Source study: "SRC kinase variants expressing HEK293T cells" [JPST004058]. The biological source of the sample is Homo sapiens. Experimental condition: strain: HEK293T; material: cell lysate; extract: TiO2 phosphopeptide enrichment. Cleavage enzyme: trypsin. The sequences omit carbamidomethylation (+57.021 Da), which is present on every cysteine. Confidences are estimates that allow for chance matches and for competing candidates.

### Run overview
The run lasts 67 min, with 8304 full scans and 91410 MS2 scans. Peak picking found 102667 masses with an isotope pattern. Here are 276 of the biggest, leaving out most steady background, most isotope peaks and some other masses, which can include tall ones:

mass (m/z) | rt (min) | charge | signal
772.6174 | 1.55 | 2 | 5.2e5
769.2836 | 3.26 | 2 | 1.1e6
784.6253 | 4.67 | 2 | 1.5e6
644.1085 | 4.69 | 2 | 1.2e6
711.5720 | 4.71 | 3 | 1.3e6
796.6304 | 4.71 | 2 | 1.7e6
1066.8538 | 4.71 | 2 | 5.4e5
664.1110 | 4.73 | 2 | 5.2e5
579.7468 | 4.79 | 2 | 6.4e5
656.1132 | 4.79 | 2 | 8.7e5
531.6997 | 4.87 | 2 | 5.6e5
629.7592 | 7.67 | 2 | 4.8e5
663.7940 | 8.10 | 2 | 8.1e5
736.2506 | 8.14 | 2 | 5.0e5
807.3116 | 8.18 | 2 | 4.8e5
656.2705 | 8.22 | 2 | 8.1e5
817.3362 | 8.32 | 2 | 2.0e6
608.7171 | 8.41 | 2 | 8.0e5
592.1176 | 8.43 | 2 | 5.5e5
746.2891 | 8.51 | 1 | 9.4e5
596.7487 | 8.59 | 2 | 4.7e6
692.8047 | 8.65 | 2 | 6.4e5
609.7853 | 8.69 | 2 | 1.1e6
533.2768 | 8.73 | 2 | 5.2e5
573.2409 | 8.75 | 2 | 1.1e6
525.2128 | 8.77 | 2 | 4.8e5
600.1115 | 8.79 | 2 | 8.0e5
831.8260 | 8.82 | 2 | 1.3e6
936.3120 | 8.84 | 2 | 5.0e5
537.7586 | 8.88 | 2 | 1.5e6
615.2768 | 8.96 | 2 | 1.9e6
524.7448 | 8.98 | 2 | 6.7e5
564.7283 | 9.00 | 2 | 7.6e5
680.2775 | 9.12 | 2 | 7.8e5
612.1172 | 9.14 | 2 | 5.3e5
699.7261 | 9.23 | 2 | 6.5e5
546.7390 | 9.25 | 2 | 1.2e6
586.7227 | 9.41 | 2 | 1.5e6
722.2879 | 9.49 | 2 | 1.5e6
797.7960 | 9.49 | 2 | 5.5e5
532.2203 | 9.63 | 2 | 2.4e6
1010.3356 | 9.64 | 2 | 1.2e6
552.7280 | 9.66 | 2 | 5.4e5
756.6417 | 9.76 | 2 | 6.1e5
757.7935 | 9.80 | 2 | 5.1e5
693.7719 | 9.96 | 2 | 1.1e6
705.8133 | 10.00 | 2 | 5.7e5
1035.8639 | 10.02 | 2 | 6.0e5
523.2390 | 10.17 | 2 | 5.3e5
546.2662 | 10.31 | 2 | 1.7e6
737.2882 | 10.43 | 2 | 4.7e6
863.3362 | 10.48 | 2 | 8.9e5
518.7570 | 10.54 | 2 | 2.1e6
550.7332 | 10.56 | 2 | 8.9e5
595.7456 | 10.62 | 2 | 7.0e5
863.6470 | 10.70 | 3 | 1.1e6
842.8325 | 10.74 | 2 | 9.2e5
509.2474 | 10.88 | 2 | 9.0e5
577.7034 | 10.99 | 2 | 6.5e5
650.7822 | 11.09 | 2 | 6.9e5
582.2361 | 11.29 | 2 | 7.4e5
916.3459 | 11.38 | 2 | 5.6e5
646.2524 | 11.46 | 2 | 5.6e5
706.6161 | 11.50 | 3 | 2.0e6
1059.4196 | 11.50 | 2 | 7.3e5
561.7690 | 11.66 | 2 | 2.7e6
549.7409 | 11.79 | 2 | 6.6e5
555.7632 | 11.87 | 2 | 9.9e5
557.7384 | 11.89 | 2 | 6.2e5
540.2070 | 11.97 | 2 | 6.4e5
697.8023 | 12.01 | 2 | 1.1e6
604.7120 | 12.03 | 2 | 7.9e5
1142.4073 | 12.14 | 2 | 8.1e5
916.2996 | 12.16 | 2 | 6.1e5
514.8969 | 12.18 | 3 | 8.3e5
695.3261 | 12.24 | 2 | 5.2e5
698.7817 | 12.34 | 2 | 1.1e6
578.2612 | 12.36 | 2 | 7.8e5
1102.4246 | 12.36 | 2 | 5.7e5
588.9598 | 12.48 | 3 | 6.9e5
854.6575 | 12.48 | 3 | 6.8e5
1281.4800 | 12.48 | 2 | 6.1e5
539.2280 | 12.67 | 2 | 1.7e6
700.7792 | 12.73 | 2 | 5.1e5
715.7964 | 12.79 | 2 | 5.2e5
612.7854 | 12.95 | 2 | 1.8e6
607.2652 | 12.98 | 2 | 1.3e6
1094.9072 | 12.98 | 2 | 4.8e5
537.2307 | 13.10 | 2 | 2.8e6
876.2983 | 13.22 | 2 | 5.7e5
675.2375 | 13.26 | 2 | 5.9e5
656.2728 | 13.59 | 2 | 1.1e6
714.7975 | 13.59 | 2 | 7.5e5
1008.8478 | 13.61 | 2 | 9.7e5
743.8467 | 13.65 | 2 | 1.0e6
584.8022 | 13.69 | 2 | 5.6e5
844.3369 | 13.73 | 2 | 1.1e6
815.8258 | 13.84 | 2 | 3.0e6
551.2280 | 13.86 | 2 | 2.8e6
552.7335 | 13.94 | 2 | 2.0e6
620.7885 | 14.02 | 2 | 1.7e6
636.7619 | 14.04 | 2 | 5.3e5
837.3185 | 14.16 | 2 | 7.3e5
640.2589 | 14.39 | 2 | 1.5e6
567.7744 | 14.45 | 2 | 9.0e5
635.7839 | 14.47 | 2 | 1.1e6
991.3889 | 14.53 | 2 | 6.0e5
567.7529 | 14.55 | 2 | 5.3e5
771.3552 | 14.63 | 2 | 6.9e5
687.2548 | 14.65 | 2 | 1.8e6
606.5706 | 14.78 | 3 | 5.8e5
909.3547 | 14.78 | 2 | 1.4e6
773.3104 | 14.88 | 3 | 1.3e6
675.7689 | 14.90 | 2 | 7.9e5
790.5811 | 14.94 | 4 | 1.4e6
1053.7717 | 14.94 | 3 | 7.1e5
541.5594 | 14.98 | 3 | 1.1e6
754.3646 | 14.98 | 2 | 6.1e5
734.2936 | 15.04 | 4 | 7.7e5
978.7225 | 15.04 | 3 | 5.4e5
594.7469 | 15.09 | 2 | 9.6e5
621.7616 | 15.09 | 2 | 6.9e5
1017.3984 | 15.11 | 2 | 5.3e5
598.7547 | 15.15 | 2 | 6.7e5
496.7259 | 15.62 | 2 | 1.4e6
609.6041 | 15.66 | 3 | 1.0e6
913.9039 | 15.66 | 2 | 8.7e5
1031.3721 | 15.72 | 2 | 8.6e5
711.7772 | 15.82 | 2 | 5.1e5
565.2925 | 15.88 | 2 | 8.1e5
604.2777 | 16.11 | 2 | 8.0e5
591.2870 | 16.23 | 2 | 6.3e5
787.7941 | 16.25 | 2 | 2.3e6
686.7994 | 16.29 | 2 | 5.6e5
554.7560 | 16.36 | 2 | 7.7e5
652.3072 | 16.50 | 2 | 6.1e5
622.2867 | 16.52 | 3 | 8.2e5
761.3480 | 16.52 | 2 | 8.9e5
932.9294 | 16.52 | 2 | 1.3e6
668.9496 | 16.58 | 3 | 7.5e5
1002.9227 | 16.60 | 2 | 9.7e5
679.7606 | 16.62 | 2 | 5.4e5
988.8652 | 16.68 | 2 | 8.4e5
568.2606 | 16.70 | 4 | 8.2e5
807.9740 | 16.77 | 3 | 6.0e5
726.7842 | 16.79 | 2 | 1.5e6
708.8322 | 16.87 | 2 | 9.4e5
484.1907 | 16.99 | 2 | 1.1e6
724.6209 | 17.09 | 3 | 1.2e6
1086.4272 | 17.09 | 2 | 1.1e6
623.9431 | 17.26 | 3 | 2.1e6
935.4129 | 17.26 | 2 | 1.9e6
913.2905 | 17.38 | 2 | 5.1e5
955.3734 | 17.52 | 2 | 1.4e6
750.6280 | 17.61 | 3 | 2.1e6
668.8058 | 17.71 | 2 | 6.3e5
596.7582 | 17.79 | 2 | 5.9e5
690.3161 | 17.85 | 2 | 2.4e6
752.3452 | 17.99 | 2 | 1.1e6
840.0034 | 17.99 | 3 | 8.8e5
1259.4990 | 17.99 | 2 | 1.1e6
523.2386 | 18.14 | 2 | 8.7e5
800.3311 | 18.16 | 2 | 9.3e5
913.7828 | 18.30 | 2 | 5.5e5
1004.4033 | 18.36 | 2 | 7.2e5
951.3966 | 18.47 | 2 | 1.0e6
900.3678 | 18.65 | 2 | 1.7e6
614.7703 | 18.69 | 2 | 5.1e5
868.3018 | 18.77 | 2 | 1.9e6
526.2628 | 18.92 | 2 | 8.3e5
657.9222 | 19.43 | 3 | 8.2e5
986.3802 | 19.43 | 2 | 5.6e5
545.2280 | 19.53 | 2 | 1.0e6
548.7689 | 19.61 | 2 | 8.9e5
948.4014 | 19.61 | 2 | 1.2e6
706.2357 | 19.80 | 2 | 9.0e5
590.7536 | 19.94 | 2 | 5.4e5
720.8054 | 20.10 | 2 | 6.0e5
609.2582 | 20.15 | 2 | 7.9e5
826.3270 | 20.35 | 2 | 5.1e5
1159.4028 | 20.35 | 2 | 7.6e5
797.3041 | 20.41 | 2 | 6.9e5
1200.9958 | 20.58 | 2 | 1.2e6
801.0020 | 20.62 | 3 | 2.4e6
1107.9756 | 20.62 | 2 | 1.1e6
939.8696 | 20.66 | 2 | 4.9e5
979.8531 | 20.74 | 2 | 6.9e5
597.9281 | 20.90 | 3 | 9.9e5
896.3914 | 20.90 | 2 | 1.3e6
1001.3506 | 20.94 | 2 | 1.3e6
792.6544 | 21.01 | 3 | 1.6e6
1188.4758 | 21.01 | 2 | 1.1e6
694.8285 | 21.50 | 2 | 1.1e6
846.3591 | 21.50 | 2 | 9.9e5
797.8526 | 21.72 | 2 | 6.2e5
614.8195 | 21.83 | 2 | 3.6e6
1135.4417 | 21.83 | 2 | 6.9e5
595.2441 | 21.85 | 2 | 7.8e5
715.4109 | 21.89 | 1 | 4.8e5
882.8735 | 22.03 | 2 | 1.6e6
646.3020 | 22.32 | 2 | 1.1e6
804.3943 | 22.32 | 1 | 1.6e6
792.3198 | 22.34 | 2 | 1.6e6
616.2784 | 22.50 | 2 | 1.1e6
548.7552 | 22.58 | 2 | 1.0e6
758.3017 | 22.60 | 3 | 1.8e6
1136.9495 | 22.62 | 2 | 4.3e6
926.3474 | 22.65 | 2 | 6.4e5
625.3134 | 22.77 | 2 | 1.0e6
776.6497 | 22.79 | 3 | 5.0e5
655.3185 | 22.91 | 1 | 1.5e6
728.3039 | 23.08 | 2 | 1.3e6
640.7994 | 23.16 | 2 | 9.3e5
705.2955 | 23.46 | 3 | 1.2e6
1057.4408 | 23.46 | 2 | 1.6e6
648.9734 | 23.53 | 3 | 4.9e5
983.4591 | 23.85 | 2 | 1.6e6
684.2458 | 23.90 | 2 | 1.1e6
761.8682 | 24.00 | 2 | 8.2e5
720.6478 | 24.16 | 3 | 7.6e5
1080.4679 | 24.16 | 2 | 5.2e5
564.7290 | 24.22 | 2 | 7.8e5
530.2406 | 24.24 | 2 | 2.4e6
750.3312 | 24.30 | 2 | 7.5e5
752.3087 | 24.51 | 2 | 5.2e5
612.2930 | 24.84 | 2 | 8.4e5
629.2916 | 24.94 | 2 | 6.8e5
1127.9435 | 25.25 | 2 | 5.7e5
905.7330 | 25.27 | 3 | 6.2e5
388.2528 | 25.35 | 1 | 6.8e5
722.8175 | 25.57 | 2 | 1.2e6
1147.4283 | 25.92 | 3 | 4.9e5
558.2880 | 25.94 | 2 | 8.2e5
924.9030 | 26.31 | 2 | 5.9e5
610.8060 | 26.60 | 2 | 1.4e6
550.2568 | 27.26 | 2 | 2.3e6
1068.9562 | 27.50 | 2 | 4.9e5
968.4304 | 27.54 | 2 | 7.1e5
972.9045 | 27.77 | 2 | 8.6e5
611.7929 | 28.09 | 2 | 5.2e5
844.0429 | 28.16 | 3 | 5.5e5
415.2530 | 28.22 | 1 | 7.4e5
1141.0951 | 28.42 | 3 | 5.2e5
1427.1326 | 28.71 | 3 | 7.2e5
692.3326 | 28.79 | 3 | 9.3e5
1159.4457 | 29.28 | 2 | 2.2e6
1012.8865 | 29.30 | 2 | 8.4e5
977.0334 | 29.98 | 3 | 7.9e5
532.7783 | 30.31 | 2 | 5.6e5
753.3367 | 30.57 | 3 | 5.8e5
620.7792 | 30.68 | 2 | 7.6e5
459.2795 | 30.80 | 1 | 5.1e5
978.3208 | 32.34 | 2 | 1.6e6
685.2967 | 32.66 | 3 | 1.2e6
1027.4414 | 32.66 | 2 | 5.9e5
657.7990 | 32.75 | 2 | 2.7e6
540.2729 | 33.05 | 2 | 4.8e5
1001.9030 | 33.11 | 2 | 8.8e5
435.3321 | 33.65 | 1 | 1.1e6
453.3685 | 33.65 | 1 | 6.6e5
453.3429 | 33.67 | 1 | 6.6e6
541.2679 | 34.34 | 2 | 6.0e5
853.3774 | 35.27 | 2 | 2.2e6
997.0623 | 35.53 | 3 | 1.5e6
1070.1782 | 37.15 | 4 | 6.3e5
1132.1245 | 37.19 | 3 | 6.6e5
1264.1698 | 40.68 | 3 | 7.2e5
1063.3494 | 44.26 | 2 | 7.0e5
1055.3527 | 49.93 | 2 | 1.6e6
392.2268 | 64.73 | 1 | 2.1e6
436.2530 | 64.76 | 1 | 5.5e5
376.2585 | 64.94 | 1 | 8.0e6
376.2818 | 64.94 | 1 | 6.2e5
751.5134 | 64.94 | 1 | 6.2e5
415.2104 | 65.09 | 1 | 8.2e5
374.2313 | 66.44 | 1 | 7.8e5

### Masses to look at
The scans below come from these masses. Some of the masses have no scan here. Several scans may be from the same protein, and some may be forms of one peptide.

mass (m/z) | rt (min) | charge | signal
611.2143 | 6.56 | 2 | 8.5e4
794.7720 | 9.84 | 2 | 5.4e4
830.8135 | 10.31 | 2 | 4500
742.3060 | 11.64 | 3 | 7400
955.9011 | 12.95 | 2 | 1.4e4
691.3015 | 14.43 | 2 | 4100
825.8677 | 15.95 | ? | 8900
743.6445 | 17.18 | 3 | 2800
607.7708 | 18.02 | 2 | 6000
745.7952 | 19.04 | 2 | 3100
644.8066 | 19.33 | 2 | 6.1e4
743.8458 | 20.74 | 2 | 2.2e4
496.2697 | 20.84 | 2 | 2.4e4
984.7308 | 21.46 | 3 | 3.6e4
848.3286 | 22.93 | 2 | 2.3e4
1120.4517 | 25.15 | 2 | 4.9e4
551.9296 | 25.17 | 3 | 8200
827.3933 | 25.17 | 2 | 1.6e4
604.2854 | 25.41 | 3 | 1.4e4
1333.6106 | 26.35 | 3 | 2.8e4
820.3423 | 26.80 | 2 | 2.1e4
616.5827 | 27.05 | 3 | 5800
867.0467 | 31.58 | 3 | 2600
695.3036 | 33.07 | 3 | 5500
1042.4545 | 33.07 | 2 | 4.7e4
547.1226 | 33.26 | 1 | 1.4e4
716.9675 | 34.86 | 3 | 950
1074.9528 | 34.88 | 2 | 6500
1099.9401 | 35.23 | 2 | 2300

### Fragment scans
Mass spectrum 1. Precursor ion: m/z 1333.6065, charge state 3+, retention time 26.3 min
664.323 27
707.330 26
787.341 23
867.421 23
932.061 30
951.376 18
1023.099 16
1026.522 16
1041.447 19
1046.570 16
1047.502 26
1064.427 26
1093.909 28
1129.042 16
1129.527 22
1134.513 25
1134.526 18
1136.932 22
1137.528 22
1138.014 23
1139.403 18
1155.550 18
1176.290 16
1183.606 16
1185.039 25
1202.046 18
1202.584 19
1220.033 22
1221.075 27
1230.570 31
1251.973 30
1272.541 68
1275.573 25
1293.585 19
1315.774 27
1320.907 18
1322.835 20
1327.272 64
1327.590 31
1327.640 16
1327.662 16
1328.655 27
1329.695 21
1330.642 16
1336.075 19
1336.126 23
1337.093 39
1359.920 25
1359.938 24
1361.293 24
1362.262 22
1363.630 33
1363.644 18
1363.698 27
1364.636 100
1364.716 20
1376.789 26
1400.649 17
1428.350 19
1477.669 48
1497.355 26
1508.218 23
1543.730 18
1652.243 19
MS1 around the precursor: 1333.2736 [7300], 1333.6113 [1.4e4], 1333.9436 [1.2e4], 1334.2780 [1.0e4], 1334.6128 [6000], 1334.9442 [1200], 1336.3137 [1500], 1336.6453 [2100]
Ion assignments:
707.33  y(6)
1230.57  y(11)
1327.64  y(12)
664.32  y(12) 2+
1137.53  y(21) 2+
1363.64  y(25) 2+
1272.54  b(12)
1327.27  precursor-H2O 3+
1327.59  precursor-NH3 3+
1328.66  y(12) isotope
Peptide candidates:
1. NVQQDNSEAGTQPQVQTDAQQTSQSPPSPELTSEENK as its M+1 isotope (confidence 30%)
2. NVQQDNSEAGTQPQVQTDAQQTSQ(+0.98)SPPSPELTSEENK (confidence 15%)
The extra dalton could be deamidation or an isotope peak.

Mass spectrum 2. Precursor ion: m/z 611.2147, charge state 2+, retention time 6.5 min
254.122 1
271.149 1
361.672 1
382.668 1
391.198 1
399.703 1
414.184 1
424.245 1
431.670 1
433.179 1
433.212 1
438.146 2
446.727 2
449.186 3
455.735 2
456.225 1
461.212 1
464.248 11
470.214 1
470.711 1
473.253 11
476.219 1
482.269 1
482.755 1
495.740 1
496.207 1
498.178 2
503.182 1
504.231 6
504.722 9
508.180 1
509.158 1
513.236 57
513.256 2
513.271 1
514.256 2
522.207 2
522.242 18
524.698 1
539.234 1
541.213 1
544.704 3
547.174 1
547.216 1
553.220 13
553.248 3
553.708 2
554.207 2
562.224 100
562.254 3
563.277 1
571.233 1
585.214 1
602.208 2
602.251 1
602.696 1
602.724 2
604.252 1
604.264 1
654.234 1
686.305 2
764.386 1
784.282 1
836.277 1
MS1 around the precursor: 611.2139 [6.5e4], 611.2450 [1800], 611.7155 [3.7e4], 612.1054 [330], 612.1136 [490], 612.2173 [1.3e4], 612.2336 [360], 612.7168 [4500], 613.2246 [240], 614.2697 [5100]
Ion assignments:
470.21  y(3)
271.15  b(2)
438.15  b(3)
585.21  b(4)
539.23  y(4)-H3PO4
254.12  b(2)-NH3
654.23  b(5)-H3PO4
562.22  precursor-H3PO4 2+
602.21  precursor-H2O 2+
602.70  precursor-NH3 2+
Peptide candidates:
1. NRS(+79.97)FS(+79.97)RS(+79.97)K (confidence 40%)

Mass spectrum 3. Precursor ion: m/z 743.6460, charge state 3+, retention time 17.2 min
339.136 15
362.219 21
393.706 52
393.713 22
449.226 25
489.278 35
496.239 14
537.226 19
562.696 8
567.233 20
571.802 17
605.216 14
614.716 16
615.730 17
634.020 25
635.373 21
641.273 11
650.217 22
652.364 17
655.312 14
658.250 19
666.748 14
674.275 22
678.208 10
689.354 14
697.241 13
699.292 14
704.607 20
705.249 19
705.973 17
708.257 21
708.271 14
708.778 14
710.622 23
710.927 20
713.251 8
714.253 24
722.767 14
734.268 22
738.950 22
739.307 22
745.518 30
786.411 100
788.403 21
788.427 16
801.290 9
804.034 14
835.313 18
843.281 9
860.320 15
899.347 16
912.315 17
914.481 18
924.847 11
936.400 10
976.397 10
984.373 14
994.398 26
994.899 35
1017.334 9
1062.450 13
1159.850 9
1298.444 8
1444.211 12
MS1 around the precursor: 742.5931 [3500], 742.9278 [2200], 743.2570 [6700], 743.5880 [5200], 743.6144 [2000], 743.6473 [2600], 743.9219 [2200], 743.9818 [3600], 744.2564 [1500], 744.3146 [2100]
Ion assignments:
489.28  y(5)
689.35  y(7)
786.41  y(8)
393.71  y(8) 2+
914.48  y(9)
936.40  y(17) 2+
614.72  b(10) 2+
835.31  b(14) 2+
899.35  b(16) 2+
984.37  b(18) 2+
449.23  y(9)-NH3 2+
699.29  b(6)-NH3
562.70  b(9)-NH3 2+
1298.44  b(11)-NH3
713.25  b(12)-H2O 2+
Peptide candidates:
1. LEDDDKS(+79.97)EESSQPEAGAVSR (confidence 45%)
2. LEDDDKSEES(+79.97)SQPEAGAVSR (confidence 35%)
3. LEDDDKSEESS(+79.97)QPEAGAVSR (confidence 10%)
Positional isomers that this scan does not fully resolve.

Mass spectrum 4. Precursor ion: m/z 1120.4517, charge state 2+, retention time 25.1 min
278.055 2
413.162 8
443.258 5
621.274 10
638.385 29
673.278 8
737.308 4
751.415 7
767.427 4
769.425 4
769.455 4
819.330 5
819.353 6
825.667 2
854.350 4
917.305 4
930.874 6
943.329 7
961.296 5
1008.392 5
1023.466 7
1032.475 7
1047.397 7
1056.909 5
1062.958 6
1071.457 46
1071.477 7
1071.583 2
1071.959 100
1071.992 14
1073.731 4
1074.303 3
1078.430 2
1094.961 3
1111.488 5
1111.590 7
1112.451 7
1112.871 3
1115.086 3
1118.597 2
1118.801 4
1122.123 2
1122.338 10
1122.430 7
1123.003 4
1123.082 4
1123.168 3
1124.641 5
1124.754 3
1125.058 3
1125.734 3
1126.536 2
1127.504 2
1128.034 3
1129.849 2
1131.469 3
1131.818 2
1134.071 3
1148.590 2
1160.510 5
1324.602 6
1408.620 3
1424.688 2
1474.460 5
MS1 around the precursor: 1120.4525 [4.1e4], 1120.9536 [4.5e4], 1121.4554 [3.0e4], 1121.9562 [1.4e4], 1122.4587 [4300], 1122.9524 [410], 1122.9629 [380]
Ion assignments:
621.27  y(5)
917.31  y(7)
943.33  y(15) 2+
638.39  b(6)
767.43  b(7)
1160.51  b(10)
1047.40  b(17) 2+
819.33  y(7)-H3PO4
1071.46  precursor-H3PO4 2+
413.16  internal PGEE
1071.96  precursor-H3PO4 2+ isotope
Peptide candidates:
1. LLKPGEEPS(+79.97)EYT(+79.97)DEEDTK (confidence 45%)
2. LLKPGEEPSEY(+79.97)T(+79.97)DEEDTK (confidence 20%)
3. LLKPGEEPS(+79.97)EY(+79.97)TDEEDTK (confidence 10%)
4. LLKPGEEPS(+79.97)EYTDEEDT(+79.97)K (confidence 10%)
Positional isomers that this scan does not fully resolve.

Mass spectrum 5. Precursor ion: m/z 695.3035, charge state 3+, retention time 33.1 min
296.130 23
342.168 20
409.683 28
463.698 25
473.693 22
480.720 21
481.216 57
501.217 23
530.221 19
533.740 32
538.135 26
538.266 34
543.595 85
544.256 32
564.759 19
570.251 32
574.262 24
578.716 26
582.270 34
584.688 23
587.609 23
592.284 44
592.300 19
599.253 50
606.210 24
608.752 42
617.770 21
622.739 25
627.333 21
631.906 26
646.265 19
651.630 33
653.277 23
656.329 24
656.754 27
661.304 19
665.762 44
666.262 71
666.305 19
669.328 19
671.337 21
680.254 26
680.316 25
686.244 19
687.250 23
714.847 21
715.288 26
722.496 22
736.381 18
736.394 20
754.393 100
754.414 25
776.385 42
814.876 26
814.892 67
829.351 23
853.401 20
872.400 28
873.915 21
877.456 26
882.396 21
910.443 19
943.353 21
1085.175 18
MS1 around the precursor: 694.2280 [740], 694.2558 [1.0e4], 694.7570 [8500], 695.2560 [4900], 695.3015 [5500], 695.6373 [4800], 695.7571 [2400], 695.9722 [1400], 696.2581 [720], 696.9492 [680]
Ion assignments:
592.28  y(5)
776.39  y(7)
943.35  y(8)
665.76  y(12) 2+
715.29  y(13) 2+
754.39  b(7)
574.26  y(5)-H2O
661.30  y(6)-H2O
480.72  y(9)-H3PO4 2+
656.75  y(12)-H2O 2+
666.31  y(13)-H3PO4 2+
814.89  y(16)-H3PO4 2+
872.40  y(17)-H3PO4 2+
736.38  b(7)-H2O
666.26  y(12) 2+ isotope
Peptide candidates:
1. ELDPSLVSANDS(+79.97)PSGMQTR (confidence 85%)

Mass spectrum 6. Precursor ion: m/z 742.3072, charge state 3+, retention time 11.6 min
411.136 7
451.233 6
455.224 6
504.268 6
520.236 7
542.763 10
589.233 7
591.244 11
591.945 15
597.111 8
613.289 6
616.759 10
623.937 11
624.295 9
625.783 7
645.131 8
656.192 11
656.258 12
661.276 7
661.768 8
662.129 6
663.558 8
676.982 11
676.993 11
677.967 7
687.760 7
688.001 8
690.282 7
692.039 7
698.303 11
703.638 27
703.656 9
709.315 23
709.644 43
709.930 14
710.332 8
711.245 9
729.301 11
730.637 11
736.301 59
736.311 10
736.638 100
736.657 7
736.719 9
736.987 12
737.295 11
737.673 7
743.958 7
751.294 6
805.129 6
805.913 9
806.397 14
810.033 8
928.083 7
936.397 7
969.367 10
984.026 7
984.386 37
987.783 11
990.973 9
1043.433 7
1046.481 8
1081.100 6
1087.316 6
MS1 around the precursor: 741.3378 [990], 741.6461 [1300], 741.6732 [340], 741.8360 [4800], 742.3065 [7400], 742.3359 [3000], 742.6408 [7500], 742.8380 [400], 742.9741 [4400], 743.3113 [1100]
Ion assignments:
806.40  y(7)
984.39  y(18) 2+
613.29  b(6)
591.24  b(11) 2+
729.30  y(13)-H3PO4 2+
451.23  b(4)-H2O
661.28  b(13)-H3PO4 2+
709.64  precursor-H3PO4 3+
736.30  precursor-H2O 3+
736.64  precursor-NH3 3+
Peptide candidates:
1. EKPNSGGTKS(+79.97)DS(+79.97)ASDSQEIK (confidence 40%)
2. EKPNSGGT(+79.97)KSDS(+79.97)ASDSQEIK (confidence 25%)
3. EKPNS(+79.97)GGTKSDS(+79.97)ASDSQEIK (confidence 10%)
4. EKPNSGGT(+79.97)KS(+79.97)DSASDSQEIK (confidence 5%)
Positional isomers that this scan does not fully resolve.

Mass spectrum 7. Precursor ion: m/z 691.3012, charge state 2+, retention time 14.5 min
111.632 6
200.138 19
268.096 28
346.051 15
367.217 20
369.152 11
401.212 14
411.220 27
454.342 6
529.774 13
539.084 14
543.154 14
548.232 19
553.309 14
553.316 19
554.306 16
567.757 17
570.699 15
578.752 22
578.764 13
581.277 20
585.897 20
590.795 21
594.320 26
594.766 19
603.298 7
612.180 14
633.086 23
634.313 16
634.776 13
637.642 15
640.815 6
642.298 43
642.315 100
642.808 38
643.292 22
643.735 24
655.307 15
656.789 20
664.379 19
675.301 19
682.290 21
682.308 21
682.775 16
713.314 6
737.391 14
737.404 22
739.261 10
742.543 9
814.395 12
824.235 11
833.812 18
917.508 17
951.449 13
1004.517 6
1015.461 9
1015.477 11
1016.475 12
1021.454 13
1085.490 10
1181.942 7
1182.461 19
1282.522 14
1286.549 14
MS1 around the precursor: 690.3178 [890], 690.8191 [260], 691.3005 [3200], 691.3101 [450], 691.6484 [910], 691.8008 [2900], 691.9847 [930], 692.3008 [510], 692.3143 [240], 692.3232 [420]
Ion assignments:
553.31  y(5)
737.39  y(7)
1015.46  y(9)
1182.46  y(10)
200.14  b(2)
642.32  precursor-H3PO4 2+
682.29  precursor-H2O 2+
Peptide candidates:
1. AKS(+79.97)PT(+79.97)PSPSPPR (confidence 85%)

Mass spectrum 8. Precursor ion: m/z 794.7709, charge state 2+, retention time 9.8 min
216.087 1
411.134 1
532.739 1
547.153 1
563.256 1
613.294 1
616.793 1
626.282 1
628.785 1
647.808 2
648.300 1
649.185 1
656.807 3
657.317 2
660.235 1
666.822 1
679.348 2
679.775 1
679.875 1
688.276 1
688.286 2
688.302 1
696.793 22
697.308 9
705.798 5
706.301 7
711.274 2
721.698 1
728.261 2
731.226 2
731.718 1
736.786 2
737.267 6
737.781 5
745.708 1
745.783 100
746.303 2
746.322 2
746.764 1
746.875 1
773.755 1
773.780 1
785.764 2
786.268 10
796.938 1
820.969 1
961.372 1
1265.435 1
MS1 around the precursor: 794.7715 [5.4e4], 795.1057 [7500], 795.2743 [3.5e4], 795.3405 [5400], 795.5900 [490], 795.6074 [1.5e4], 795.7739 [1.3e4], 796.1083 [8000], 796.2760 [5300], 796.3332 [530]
Ion assignments:
679.35  y(5)
961.37  y(7)
1265.44  y(9)
711.27  y(10) 2+
745.78  precursor-H3PO4 2+
785.76  precursor-H2O 2+
786.27  precursor-NH3 2+
Peptide candidates:
1. S(+79.97)RS(+79.97)HS(+79.97)DNDRFK (confidence 30%)

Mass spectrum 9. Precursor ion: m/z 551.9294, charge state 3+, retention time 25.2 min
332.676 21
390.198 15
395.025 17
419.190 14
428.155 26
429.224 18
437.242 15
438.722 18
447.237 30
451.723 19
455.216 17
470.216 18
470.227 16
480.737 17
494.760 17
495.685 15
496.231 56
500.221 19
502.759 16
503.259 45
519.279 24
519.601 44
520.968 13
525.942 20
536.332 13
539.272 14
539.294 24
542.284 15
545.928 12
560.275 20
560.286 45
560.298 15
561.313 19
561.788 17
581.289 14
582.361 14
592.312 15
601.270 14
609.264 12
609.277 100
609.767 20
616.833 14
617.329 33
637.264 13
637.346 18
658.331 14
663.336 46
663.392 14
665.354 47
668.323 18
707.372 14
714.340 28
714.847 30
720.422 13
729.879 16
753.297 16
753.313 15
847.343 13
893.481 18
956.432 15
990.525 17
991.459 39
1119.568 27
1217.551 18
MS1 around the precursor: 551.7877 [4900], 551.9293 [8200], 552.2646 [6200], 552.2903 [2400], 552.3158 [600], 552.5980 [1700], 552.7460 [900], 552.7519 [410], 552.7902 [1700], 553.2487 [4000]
Ion assignments:
637.26  y(5)
991.46  y(8)
496.23  y(8) 2+
1217.55  y(10)
609.28  y(10) 2+
714.34  y(12) 2+
437.24  b(4)
663.34  b(6)
668.32  y(6)-H3PO4
893.48  y(8)-H3PO4
447.24  y(8)-H3PO4 2+
1119.57  y(10)-H3PO4
560.29  y(10)-H3PO4 2+
616.83  y(11)-H3PO4 2+
665.35  y(12)-H3PO4 2+
729.88  y(13)-H3PO4 2+
592.31  b(11)-H3PO4 2+
519.28  precursor-H3PO4 3+
545.93  precursor-H2O 3+
714.85  y(12) 2+ isotope
Peptide candidates:
1. PEPIPEPKEPS(+79.97)PEK (confidence 99%)

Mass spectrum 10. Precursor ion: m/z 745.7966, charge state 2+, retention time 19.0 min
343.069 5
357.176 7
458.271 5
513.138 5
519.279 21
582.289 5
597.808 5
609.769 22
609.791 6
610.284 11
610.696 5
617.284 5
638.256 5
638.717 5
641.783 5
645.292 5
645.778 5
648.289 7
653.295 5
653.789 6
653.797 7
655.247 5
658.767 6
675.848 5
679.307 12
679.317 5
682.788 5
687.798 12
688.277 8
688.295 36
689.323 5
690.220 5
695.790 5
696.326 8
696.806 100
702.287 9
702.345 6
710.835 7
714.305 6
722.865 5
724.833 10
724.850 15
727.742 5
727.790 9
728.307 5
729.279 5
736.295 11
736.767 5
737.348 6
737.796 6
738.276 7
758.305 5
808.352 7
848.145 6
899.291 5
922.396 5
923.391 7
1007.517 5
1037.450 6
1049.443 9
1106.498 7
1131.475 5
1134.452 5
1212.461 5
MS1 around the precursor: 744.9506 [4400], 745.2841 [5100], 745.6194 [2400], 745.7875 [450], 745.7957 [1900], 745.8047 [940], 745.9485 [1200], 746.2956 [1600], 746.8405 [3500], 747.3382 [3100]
Ion assignments:
519.28  y(5)
679.31  y(6)
808.35  y(7)
922.40  y(8)
658.77  y(11) 2+
702.29  y(12) 2+
609.77  y(11)-H3PO4 2+
653.30  y(12)-H3PO4 2+
357.18  b(4)-H3PO4
714.31  b(7)-H3PO4
1131.48  b(11)-H3PO4
696.81  precursor-H3PO4 2+
653.80  y(12)-H3PO4 2+ isotope
Peptide candidates:
1. SSLS(+79.97)NNECGSLDK (confidence 95%)

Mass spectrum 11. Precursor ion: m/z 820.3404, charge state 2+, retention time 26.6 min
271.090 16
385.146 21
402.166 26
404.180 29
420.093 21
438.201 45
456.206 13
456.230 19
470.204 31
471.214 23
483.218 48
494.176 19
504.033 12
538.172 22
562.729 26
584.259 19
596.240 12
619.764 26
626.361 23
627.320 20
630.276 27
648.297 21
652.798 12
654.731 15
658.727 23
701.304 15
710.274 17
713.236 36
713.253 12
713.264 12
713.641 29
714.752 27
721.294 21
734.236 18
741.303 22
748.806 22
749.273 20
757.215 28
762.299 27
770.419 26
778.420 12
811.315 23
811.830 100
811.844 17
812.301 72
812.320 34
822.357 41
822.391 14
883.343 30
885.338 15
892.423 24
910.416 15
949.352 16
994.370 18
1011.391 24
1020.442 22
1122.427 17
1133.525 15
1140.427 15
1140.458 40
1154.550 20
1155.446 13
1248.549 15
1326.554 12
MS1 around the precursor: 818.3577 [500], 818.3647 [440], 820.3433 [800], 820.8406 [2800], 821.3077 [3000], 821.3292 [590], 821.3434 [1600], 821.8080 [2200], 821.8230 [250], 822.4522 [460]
Ion assignments:
1020.44  y(10)
1133.53  y(11)
1248.55  y(12)
749.27  b(7)
949.35  b(9)
811.83  precursor-NH3 2+
Peptide candidates:
1. SGCSDLEEAVDSGADK (confidence 90%)

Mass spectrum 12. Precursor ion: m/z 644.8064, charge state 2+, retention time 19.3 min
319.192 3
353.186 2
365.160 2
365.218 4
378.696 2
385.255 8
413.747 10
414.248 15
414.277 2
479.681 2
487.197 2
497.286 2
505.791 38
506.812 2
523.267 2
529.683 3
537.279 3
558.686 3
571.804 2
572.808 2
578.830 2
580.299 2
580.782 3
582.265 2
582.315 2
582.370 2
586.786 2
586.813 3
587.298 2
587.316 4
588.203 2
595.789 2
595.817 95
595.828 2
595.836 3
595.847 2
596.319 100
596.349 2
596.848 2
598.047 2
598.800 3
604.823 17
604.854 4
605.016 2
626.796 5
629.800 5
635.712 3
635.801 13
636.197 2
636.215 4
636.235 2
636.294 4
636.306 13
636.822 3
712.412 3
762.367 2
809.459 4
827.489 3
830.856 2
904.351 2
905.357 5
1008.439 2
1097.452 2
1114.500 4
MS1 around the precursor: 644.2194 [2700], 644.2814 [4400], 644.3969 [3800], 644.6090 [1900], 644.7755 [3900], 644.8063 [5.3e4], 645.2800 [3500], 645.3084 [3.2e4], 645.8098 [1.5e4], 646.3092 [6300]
Ion assignments:
385.26  y(3)
365.22  y(6) 2+
413.75  y(7) 2+
505.79  y(9) 2+
904.35  b(8)
1114.50  b(10)
712.41  y(6)-NH3
809.46  y(7)-NH3
497.29  y(9)-NH3 2+
580.78  y(10)-NH3 2+
1097.45  b(10)-NH3
595.82  precursor-H3PO4 2+
635.80  precursor-H2O 2+
636.29  precursor-NH3 2+
Peptide candidates:
1. (-17.03)-QS(+79.97)PSPSTRPIR (confidence 80%)

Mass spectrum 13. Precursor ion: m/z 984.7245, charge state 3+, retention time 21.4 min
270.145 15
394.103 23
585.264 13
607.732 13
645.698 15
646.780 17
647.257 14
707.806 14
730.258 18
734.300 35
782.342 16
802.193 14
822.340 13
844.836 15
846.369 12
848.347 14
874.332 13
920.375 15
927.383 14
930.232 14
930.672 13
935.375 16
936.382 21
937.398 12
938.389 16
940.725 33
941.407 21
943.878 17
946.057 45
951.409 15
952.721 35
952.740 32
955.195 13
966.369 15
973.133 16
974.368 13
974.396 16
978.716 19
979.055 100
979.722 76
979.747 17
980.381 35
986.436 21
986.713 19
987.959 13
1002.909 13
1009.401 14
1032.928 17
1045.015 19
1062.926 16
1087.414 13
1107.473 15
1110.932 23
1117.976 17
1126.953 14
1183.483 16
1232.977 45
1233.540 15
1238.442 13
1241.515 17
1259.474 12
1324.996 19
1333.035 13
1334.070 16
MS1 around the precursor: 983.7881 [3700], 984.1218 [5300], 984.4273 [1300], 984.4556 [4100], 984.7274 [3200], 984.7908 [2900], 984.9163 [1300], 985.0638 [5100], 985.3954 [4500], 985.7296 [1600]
Ion assignments:
734.30  y(6)
848.35  y(7)
935.38  y(8)
730.26  y(12) 2+
844.84  y(14) 2+
1110.93  y(19) 2+
1333.04  y(23) 2+
943.88  b(17) 2+
1009.40  b(18) 2+
1325.00  b(24) 2+
1183.48  y(21)-H3PO4 2+
270.15  b(3)-H2O
585.26  b(6)-H2O
874.33  b(8)-H2O
978.72  precursor-H2O 3+
979.06  precursor-NH3 3+
394.10  internal S(+79.97)PE
Peptide candidates:
1. SSLSNNECGSLDKTS(+79.97)PEMSNSNNDER (confidence 75%)
2. SSLSNNECGSLDKT(+79.97)SPEMSNSNNDER (confidence 10%)
Positional isomers that this scan does not fully resolve.

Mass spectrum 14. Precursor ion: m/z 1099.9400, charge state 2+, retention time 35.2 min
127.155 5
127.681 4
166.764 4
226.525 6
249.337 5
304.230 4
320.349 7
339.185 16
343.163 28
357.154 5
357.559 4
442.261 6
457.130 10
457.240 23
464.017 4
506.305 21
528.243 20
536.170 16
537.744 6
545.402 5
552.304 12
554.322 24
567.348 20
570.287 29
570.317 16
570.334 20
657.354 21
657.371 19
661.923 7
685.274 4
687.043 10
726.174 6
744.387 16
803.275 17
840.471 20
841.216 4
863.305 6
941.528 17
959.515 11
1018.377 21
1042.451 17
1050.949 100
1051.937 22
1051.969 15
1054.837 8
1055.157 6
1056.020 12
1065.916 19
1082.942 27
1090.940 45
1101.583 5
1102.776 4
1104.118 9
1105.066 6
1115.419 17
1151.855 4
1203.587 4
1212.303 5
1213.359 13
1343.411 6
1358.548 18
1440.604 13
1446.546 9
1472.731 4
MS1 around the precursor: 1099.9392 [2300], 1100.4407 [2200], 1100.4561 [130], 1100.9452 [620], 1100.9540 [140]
Ion assignments:
803.28  y(7)
1213.36  y(10)
457.24  b(5)
570.32  b(6)
657.35  b(7)
744.39  b(8)
863.31  y(15)-NH3 2+
552.30  b(6)-H2O
1050.95  precursor-H3PO4 2+
1090.94  precursor-H2O 2+
Peptide candidates:
1. ASQGLLSSIENS(+79.97)ESDSS(+79.97)EAK (confidence 30%)
2. ASQGLLSSIENS(+79.97)ESDS(+79.97)SEAK (confidence 20%)
3. ASQGLLSSIENS(+79.97)ES(+79.97)DSSEAK (confidence 10%)
4. ASQGLLSSIENSES(+79.97)DSS(+79.97)EAK (confidence 10%)
Positional isomers that this scan does not fully resolve.

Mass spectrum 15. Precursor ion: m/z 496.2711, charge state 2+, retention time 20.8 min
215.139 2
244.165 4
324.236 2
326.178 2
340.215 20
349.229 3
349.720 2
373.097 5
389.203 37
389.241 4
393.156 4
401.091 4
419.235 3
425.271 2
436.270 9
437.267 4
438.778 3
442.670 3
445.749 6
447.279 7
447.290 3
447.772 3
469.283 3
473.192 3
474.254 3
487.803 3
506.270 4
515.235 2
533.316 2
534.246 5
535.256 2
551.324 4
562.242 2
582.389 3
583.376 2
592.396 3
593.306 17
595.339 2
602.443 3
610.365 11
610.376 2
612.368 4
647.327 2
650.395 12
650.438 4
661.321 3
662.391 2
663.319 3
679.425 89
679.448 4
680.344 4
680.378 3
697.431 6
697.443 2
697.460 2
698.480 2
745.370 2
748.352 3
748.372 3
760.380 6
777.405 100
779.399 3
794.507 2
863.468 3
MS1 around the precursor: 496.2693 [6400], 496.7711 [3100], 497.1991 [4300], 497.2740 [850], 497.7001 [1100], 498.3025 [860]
Ion assignments:
244.17  y(2)
680.34  y(5)
777.41  y(6)
389.20  y(6) 2+
445.75  y(7) 2+
215.14  b(2)
425.27  b(4)
748.37  b(6)
393.16  y(3)-H2O
469.28  y(4)-H3PO4
663.32  y(5)-NH3
679.43  y(6)-H3PO4
760.38  y(6)-NH3
340.22  y(6)-H3PO4 2+
650.40  b(6)-H3PO4
447.28  precursor-H3PO4 2+
534.25  internal PIRS(+79.97)
Peptide candidates:
1. TLPIRS(+79.97)PK (confidence 99%)

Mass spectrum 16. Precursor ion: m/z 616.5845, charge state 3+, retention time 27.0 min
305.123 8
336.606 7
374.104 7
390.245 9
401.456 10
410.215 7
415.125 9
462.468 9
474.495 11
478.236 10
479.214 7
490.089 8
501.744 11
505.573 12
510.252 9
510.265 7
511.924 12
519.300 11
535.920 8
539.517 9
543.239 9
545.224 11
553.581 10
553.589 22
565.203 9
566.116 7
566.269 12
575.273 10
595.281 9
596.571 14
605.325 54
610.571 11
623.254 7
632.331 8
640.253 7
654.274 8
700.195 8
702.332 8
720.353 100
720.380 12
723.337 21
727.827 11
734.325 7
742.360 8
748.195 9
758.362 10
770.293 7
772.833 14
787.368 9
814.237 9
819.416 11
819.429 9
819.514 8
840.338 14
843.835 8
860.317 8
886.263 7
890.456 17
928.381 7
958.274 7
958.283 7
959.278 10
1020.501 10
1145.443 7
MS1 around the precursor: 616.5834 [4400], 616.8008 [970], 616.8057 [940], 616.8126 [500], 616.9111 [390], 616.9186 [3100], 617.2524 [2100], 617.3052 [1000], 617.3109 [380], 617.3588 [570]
Ion assignments:
605.33  y(6)
720.35  y(7)
819.42  y(8)
410.22  y(8) 2+
890.46  y(9)
510.25  y(10) 2+
700.20  b(6)
958.28  b(8)
702.33  y(7)-H2O
501.74  y(10)-NH3 2+
566.27  y(11)-NH3 2+
723.34  y(14)-H3PO4 2+
843.84  y(15)-NH3 2+
860.32  b(8)-H3PO4
1145.44  b(11)-H3PO4
610.57  precursor-H2O 3+
Peptide candidates:
1. SGCS(+79.97)DLEEAVDSGADKK (confidence 85%)
2. S(+79.97)GCSDLEEAVDSGADKK (confidence 5%)
Positional isomers that this scan does not fully resolve.

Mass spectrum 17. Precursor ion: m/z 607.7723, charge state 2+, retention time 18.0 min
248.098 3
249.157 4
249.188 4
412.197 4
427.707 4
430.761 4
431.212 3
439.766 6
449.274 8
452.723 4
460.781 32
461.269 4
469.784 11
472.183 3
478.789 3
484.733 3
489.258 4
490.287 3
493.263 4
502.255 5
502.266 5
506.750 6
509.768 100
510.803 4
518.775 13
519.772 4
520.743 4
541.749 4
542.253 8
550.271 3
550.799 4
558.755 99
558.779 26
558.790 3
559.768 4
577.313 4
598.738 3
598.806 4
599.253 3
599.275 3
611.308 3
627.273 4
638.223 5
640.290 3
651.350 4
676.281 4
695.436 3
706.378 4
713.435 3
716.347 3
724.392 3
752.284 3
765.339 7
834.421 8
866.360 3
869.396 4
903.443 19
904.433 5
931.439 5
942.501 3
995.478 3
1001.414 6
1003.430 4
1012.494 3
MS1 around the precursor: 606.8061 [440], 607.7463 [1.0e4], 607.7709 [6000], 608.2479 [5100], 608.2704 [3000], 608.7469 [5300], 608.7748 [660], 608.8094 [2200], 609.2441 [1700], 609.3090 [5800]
Ion assignments:
490.29  y(4)
577.31  y(5)
834.42  y(7)
1001.41  y(8)
638.22  b(5)
903.44  y(8)-H3PO4
541.75  y(9)-H2O 2+
627.27  b(6)-H3PO4
869.40  b(8)-H3PO4
558.78  precursor-H3PO4 2+
599.25  precursor-NH3 2+
Peptide candidates:
1. NVS(+79.97)QESLETK (confidence 99%)

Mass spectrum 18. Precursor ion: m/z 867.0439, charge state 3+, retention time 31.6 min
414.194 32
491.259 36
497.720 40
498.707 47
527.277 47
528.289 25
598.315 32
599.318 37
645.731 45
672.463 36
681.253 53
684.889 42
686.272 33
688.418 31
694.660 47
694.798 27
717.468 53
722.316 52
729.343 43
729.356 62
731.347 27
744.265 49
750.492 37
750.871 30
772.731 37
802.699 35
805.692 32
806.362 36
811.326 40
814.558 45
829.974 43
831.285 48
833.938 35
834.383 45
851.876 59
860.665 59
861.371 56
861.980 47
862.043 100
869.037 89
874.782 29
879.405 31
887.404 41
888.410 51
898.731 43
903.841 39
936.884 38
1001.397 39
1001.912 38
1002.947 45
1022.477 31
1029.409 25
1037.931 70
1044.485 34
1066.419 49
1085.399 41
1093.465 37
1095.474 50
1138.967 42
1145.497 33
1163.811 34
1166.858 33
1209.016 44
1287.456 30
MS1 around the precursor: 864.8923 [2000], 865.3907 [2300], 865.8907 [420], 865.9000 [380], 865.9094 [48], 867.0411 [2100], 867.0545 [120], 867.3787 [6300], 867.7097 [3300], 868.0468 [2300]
Ion assignments:
729.36  y(7)
1001.40  y(18) 2+
1093.47  y(20) 2+
414.19  b(4)
527.28  b(5)
598.32  b(6)
1044.49  y(20)-H3PO4 2+
834.38  precursor-H3PO4 3+
861.37  precursor-NH3 3+
Peptide candidates:
1. SPQTLAPVGEDAMKT(+79.97)PS(+79.97)PAAEDAR (confidence 60%)

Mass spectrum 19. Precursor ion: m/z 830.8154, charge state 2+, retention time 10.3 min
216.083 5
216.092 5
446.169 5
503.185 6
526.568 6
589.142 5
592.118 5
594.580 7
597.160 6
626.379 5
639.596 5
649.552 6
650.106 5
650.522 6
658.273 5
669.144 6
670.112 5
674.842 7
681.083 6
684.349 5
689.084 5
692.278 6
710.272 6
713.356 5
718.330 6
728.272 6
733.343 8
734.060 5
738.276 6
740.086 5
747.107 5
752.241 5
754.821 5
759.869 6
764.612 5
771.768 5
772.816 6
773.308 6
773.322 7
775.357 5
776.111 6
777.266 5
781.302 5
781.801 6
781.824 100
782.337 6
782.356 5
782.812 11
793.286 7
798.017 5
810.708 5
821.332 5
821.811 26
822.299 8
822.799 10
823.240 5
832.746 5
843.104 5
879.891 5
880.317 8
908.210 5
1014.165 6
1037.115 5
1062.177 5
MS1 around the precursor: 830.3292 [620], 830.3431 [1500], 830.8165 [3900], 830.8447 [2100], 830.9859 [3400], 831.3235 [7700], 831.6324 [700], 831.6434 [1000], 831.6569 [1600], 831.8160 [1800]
Ion assignments:
793.29  y(7)
880.32  y(8)
738.28  y(15) 2+
781.30  b(9)
782.34  y(8)-H3PO4
446.17  b(5)-NH3
503.19  b(6)-NH3
781.82  precursor-H3PO4 2+
821.81  precursor-H2O 2+
822.30  precursor-NH3 2+
822.80  precursor-NH3 2+ isotope
Peptide candidates:
1. QGGYGGSSSSSSYGS(+79.97)GR (confidence 10%)
2. QGGYGGSSSSSSY(+79.97)GSGR (confidence 10%)
3. QGGYGGSSSSSS(+79.97)YGSGR (confidence 5%)
4. QGGYGGSSSSS(+79.97)SYGSGR (confidence 5%)
Positional isomers that this scan does not fully resolve.

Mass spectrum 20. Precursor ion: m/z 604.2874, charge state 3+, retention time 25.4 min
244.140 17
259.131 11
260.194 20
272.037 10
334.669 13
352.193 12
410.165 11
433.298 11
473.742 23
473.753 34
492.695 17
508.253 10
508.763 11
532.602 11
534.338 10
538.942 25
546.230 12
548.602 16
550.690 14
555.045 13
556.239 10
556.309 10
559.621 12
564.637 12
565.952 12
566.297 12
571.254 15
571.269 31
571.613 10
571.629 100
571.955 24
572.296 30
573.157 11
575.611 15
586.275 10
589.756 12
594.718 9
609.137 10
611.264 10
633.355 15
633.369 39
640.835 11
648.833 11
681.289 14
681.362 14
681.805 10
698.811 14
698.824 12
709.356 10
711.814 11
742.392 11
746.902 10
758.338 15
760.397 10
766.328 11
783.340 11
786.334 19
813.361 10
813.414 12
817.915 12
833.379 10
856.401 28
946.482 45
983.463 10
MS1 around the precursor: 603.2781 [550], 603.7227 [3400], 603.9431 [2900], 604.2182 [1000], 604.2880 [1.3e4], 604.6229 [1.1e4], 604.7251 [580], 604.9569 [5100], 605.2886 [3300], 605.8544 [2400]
Ion assignments:
633.36  y(5)
946.48  y(8)
473.75  y(8) 2+
758.34  y(12) 2+
856.40  y(14) 2+
571.27  y(14) 3+
589.76  b(10) 2+
711.81  b(12) 2+
259.13  y(2)-NH3
508.25  y(9)-H3PO4 2+
681.29  y(11)-NH3 2+
709.36  y(12)-H3PO4 2+
571.63  precursor-H3PO4 3+
Peptide candidates:
1. VPVHQHS(+79.97)PSEPFLEK (confidence 60%)

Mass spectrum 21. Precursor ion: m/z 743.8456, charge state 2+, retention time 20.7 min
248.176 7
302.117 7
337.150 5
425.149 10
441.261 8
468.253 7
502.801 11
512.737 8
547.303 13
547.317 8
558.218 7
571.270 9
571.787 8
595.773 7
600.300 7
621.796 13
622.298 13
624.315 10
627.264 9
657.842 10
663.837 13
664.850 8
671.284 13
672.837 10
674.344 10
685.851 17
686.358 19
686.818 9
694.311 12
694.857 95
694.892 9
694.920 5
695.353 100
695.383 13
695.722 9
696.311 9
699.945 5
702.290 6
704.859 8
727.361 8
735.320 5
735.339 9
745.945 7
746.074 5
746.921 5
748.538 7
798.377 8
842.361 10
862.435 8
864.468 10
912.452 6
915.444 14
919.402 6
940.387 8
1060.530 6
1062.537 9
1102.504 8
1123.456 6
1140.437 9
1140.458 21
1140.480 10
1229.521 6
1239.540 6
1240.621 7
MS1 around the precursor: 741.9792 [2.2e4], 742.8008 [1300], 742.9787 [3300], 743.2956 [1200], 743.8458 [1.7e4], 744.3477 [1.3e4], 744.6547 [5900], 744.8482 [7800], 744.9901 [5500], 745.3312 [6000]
Ion assignments:
547.30  y(5)
1062.54  y(10)
1229.52  y(11)
425.15  b(3)
696.31  b(6)
940.39  b(8)
1140.46  b(10)
1239.54  b(11)
727.36  b(7)-H3PO4
571.27  b(11)-H3PO4 2+
621.80  b(12)-H3PO4 2+
694.86  precursor-H3PO4 2+
735.32  precursor-NH3 2+
622.30  b(12)-H3PO4 2+ isotope
695.35  precursor-H3PO4 2+ isotope
Peptide candidates:
1. RTS(+79.97)LSAEDAEVTK (confidence 65%)
2. RT(+79.97)SLSAEDAEVTK (confidence 15%)
3. RTSLS(+79.97)AEDAEVTK (confidence 15%)
Positional isomers that this scan does not fully resolve.

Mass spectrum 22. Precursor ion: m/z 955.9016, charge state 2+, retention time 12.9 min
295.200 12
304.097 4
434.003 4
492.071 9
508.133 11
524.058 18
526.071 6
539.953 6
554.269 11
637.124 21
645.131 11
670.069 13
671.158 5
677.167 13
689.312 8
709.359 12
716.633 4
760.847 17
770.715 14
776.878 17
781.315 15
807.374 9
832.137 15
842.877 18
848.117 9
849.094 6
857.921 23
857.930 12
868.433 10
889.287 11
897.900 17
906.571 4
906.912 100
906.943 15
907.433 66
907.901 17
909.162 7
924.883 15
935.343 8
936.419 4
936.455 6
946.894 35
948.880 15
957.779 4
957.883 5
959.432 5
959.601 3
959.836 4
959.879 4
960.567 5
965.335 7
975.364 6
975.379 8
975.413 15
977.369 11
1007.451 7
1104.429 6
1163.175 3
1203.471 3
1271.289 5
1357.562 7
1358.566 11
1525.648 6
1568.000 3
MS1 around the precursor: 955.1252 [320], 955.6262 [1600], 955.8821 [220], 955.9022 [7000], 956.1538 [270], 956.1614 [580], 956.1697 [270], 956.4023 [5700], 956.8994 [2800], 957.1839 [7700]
Ion assignments:
975.36  y(8)
1104.43  y(9)
1203.47  y(10)
807.37  b(6)
936.42  b(7)
689.31  y(6)-H3PO4
295.20  b(2)-H2O
906.91  precursor-H3PO4 2+
946.89  precursor-H2O 2+
Peptide candidates:
1. RRS(+79.97)EVVESTTES(+79.97)QDK (confidence 55%)
2. RRS(+79.97)EVVESTT(+79.97)ESQDK (confidence 15%)
3. RRS(+79.97)EVVES(+79.97)TTESQDK (confidence 15%)
4. RRS(+79.97)EVVEST(+79.97)TESQDK (confidence 5%)
Positional isomers that this scan does not fully resolve.

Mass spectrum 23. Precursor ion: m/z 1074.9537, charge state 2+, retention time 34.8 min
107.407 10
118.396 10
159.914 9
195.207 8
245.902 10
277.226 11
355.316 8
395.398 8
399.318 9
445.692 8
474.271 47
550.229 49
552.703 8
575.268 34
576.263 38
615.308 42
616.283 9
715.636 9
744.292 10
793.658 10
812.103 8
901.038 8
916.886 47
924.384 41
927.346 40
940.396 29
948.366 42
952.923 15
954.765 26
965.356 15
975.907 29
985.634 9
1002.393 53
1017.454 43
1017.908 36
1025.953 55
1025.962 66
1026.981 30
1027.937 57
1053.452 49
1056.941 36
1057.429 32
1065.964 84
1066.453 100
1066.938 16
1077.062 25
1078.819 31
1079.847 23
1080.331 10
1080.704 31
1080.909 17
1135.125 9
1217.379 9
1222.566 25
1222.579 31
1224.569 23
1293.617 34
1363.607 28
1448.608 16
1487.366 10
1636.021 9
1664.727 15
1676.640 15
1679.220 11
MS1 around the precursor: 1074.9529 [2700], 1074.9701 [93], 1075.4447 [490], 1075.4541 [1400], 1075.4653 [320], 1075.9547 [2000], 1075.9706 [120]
Ion assignments:
575.27  y(5)
927.35  y(8)
975.91  y(16) 2+
474.27  b(4)
1222.57  b(10)
952.92  b(17)-H3PO4 2+
1025.96  precursor-H3PO4 2+
1066.45  precursor-NH3 2+
Peptide candidates:
1. TPFKDEIDEFANS(+79.97)PSEDK (confidence 90%)

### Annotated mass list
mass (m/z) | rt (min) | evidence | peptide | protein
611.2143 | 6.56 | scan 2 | NRS(+79.97)FS(+79.97)RS(+79.97)K (only a guess) | SRSF10, if the peptide is right
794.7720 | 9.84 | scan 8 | S(+79.97)RS(+79.97)HS(+79.97)DNDRFK (only a guess) | SRSF10, if the peptide is right
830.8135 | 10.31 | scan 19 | QGGYGGSSSSSSYGS(+79.97)GR (only a guess) | HNRNPA1 (or a close relative), if the peptide is right
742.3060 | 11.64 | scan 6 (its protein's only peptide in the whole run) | EKPNSGGTKS(+79.97)DS(+79.97)ASDSQEIK (only a guess) | NMT2, if the peptide is right (rests on one peptide)
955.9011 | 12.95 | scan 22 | RRS(+79.97)EVVESTTES(+79.97)QDK (site uncertain) | RIF1
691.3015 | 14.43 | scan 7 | AKS(+79.97)PT(+79.97)PSPSPPR | SRRM1
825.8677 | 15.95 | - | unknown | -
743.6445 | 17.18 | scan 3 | LEDDDKS(+79.97)EESSQPEAGAVSR (site uncertain) | CHD7
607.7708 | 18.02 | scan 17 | NVS(+79.97)QESLETK | RIF1
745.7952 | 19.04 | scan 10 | SSLS(+79.97)NNECGSLDK | RIF1
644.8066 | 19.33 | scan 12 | (-17.03)-QS(+79.97)PSPSTRPIR (uncertain) | SRRM1, if the peptide is right
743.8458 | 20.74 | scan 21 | RTS(+79.97)LSAEDAEVTK (site uncertain) | CHD7
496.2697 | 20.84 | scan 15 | TLPIRS(+79.97)PK | RIF1
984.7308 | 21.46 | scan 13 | SSLSNNECGSLDKTS(+79.97)PEMSNSNNDER (site uncertain) | RIF1
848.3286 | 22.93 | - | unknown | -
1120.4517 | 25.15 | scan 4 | LLKPGEEPS(+79.97)EYT(+79.97)DEEDTK (site uncertain) | PGRMC2
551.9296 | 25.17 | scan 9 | PEPIPEPKEPS(+79.97)PEK | SRRM1
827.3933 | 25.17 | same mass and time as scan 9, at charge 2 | PEPIPEPKEPS(+79.97)PEK | SRRM1
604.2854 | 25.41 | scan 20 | VPVHQHS(+79.97)PSEPFLEK (uncertain) | CHD7, if the peptide is right
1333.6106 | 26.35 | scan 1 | NVQQDNSEAGTQPQVQTDAQQTSQSPPSPELTSEENK as its M+1 isotope (only a guess) | HSPH1, if the peptide is right
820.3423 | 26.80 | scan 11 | SGCSDLEEAVDSGADK | GBF1
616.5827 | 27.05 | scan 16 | SGCS(+79.97)DLEEAVDSGADKK (site uncertain) | GBF1
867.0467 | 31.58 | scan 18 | SPQTLAPVGEDAMKT(+79.97)PS(+79.97)PAAEDAR (uncertain) | SYMPK, if the peptide is right
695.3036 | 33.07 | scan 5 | ELDPSLVSANDS(+79.97)PSGMQTR | RIF1
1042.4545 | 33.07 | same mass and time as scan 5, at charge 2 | ELDPSLVSANDS(+79.97)PSGMQTR | RIF1
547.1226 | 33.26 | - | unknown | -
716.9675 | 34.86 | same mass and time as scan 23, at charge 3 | TPFKDEIDEFANS(+79.97)PSEDK | CHD7
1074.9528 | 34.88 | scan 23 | TPFKDEIDEFANS(+79.97)PSEDK | CHD7
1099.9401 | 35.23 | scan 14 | ASQGLLSSIENS(+79.97)ESDSS(+79.97)EAK (only a guess) | RIF1, if the peptide is right

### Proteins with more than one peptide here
- Scans 3, 21 and 23: 3 peptides of Chromodomain-helicase-DNA-binding protein 7 (CHD7, Q9P2D1). These scans cover residues 1862-1879, 2245-2264 and 2531-2543 of its 2997 residues. Scan 20 may belong here too.
- Scans 5, 10, 13, 15, 17 and 22: 6 peptides of Telomere-associated protein RIF1 (RIF1, Q5UIP0). These scans cover residues 1148-1173, 1420-1434, 1871-1880, 2150-2168 and 2343-2350 of its 2472 residues. Scan 14 may belong here too.
- Scans 7 and 9: 2 peptides of Serine/arginine repetitive matrix protein 1 (SRRM1, Q8IYB3). These scans cover residues 250-263 and 789-800 of its 904 residues. Scan 12 may belong here too.
- Scans 11 and 16: 2 peptides of Golgi-specific brefeldin A-resistance guanine nucleotide exchange factor 1 (GBF1, Q92538). These scans cover residues 660-676 of its 1860 residues.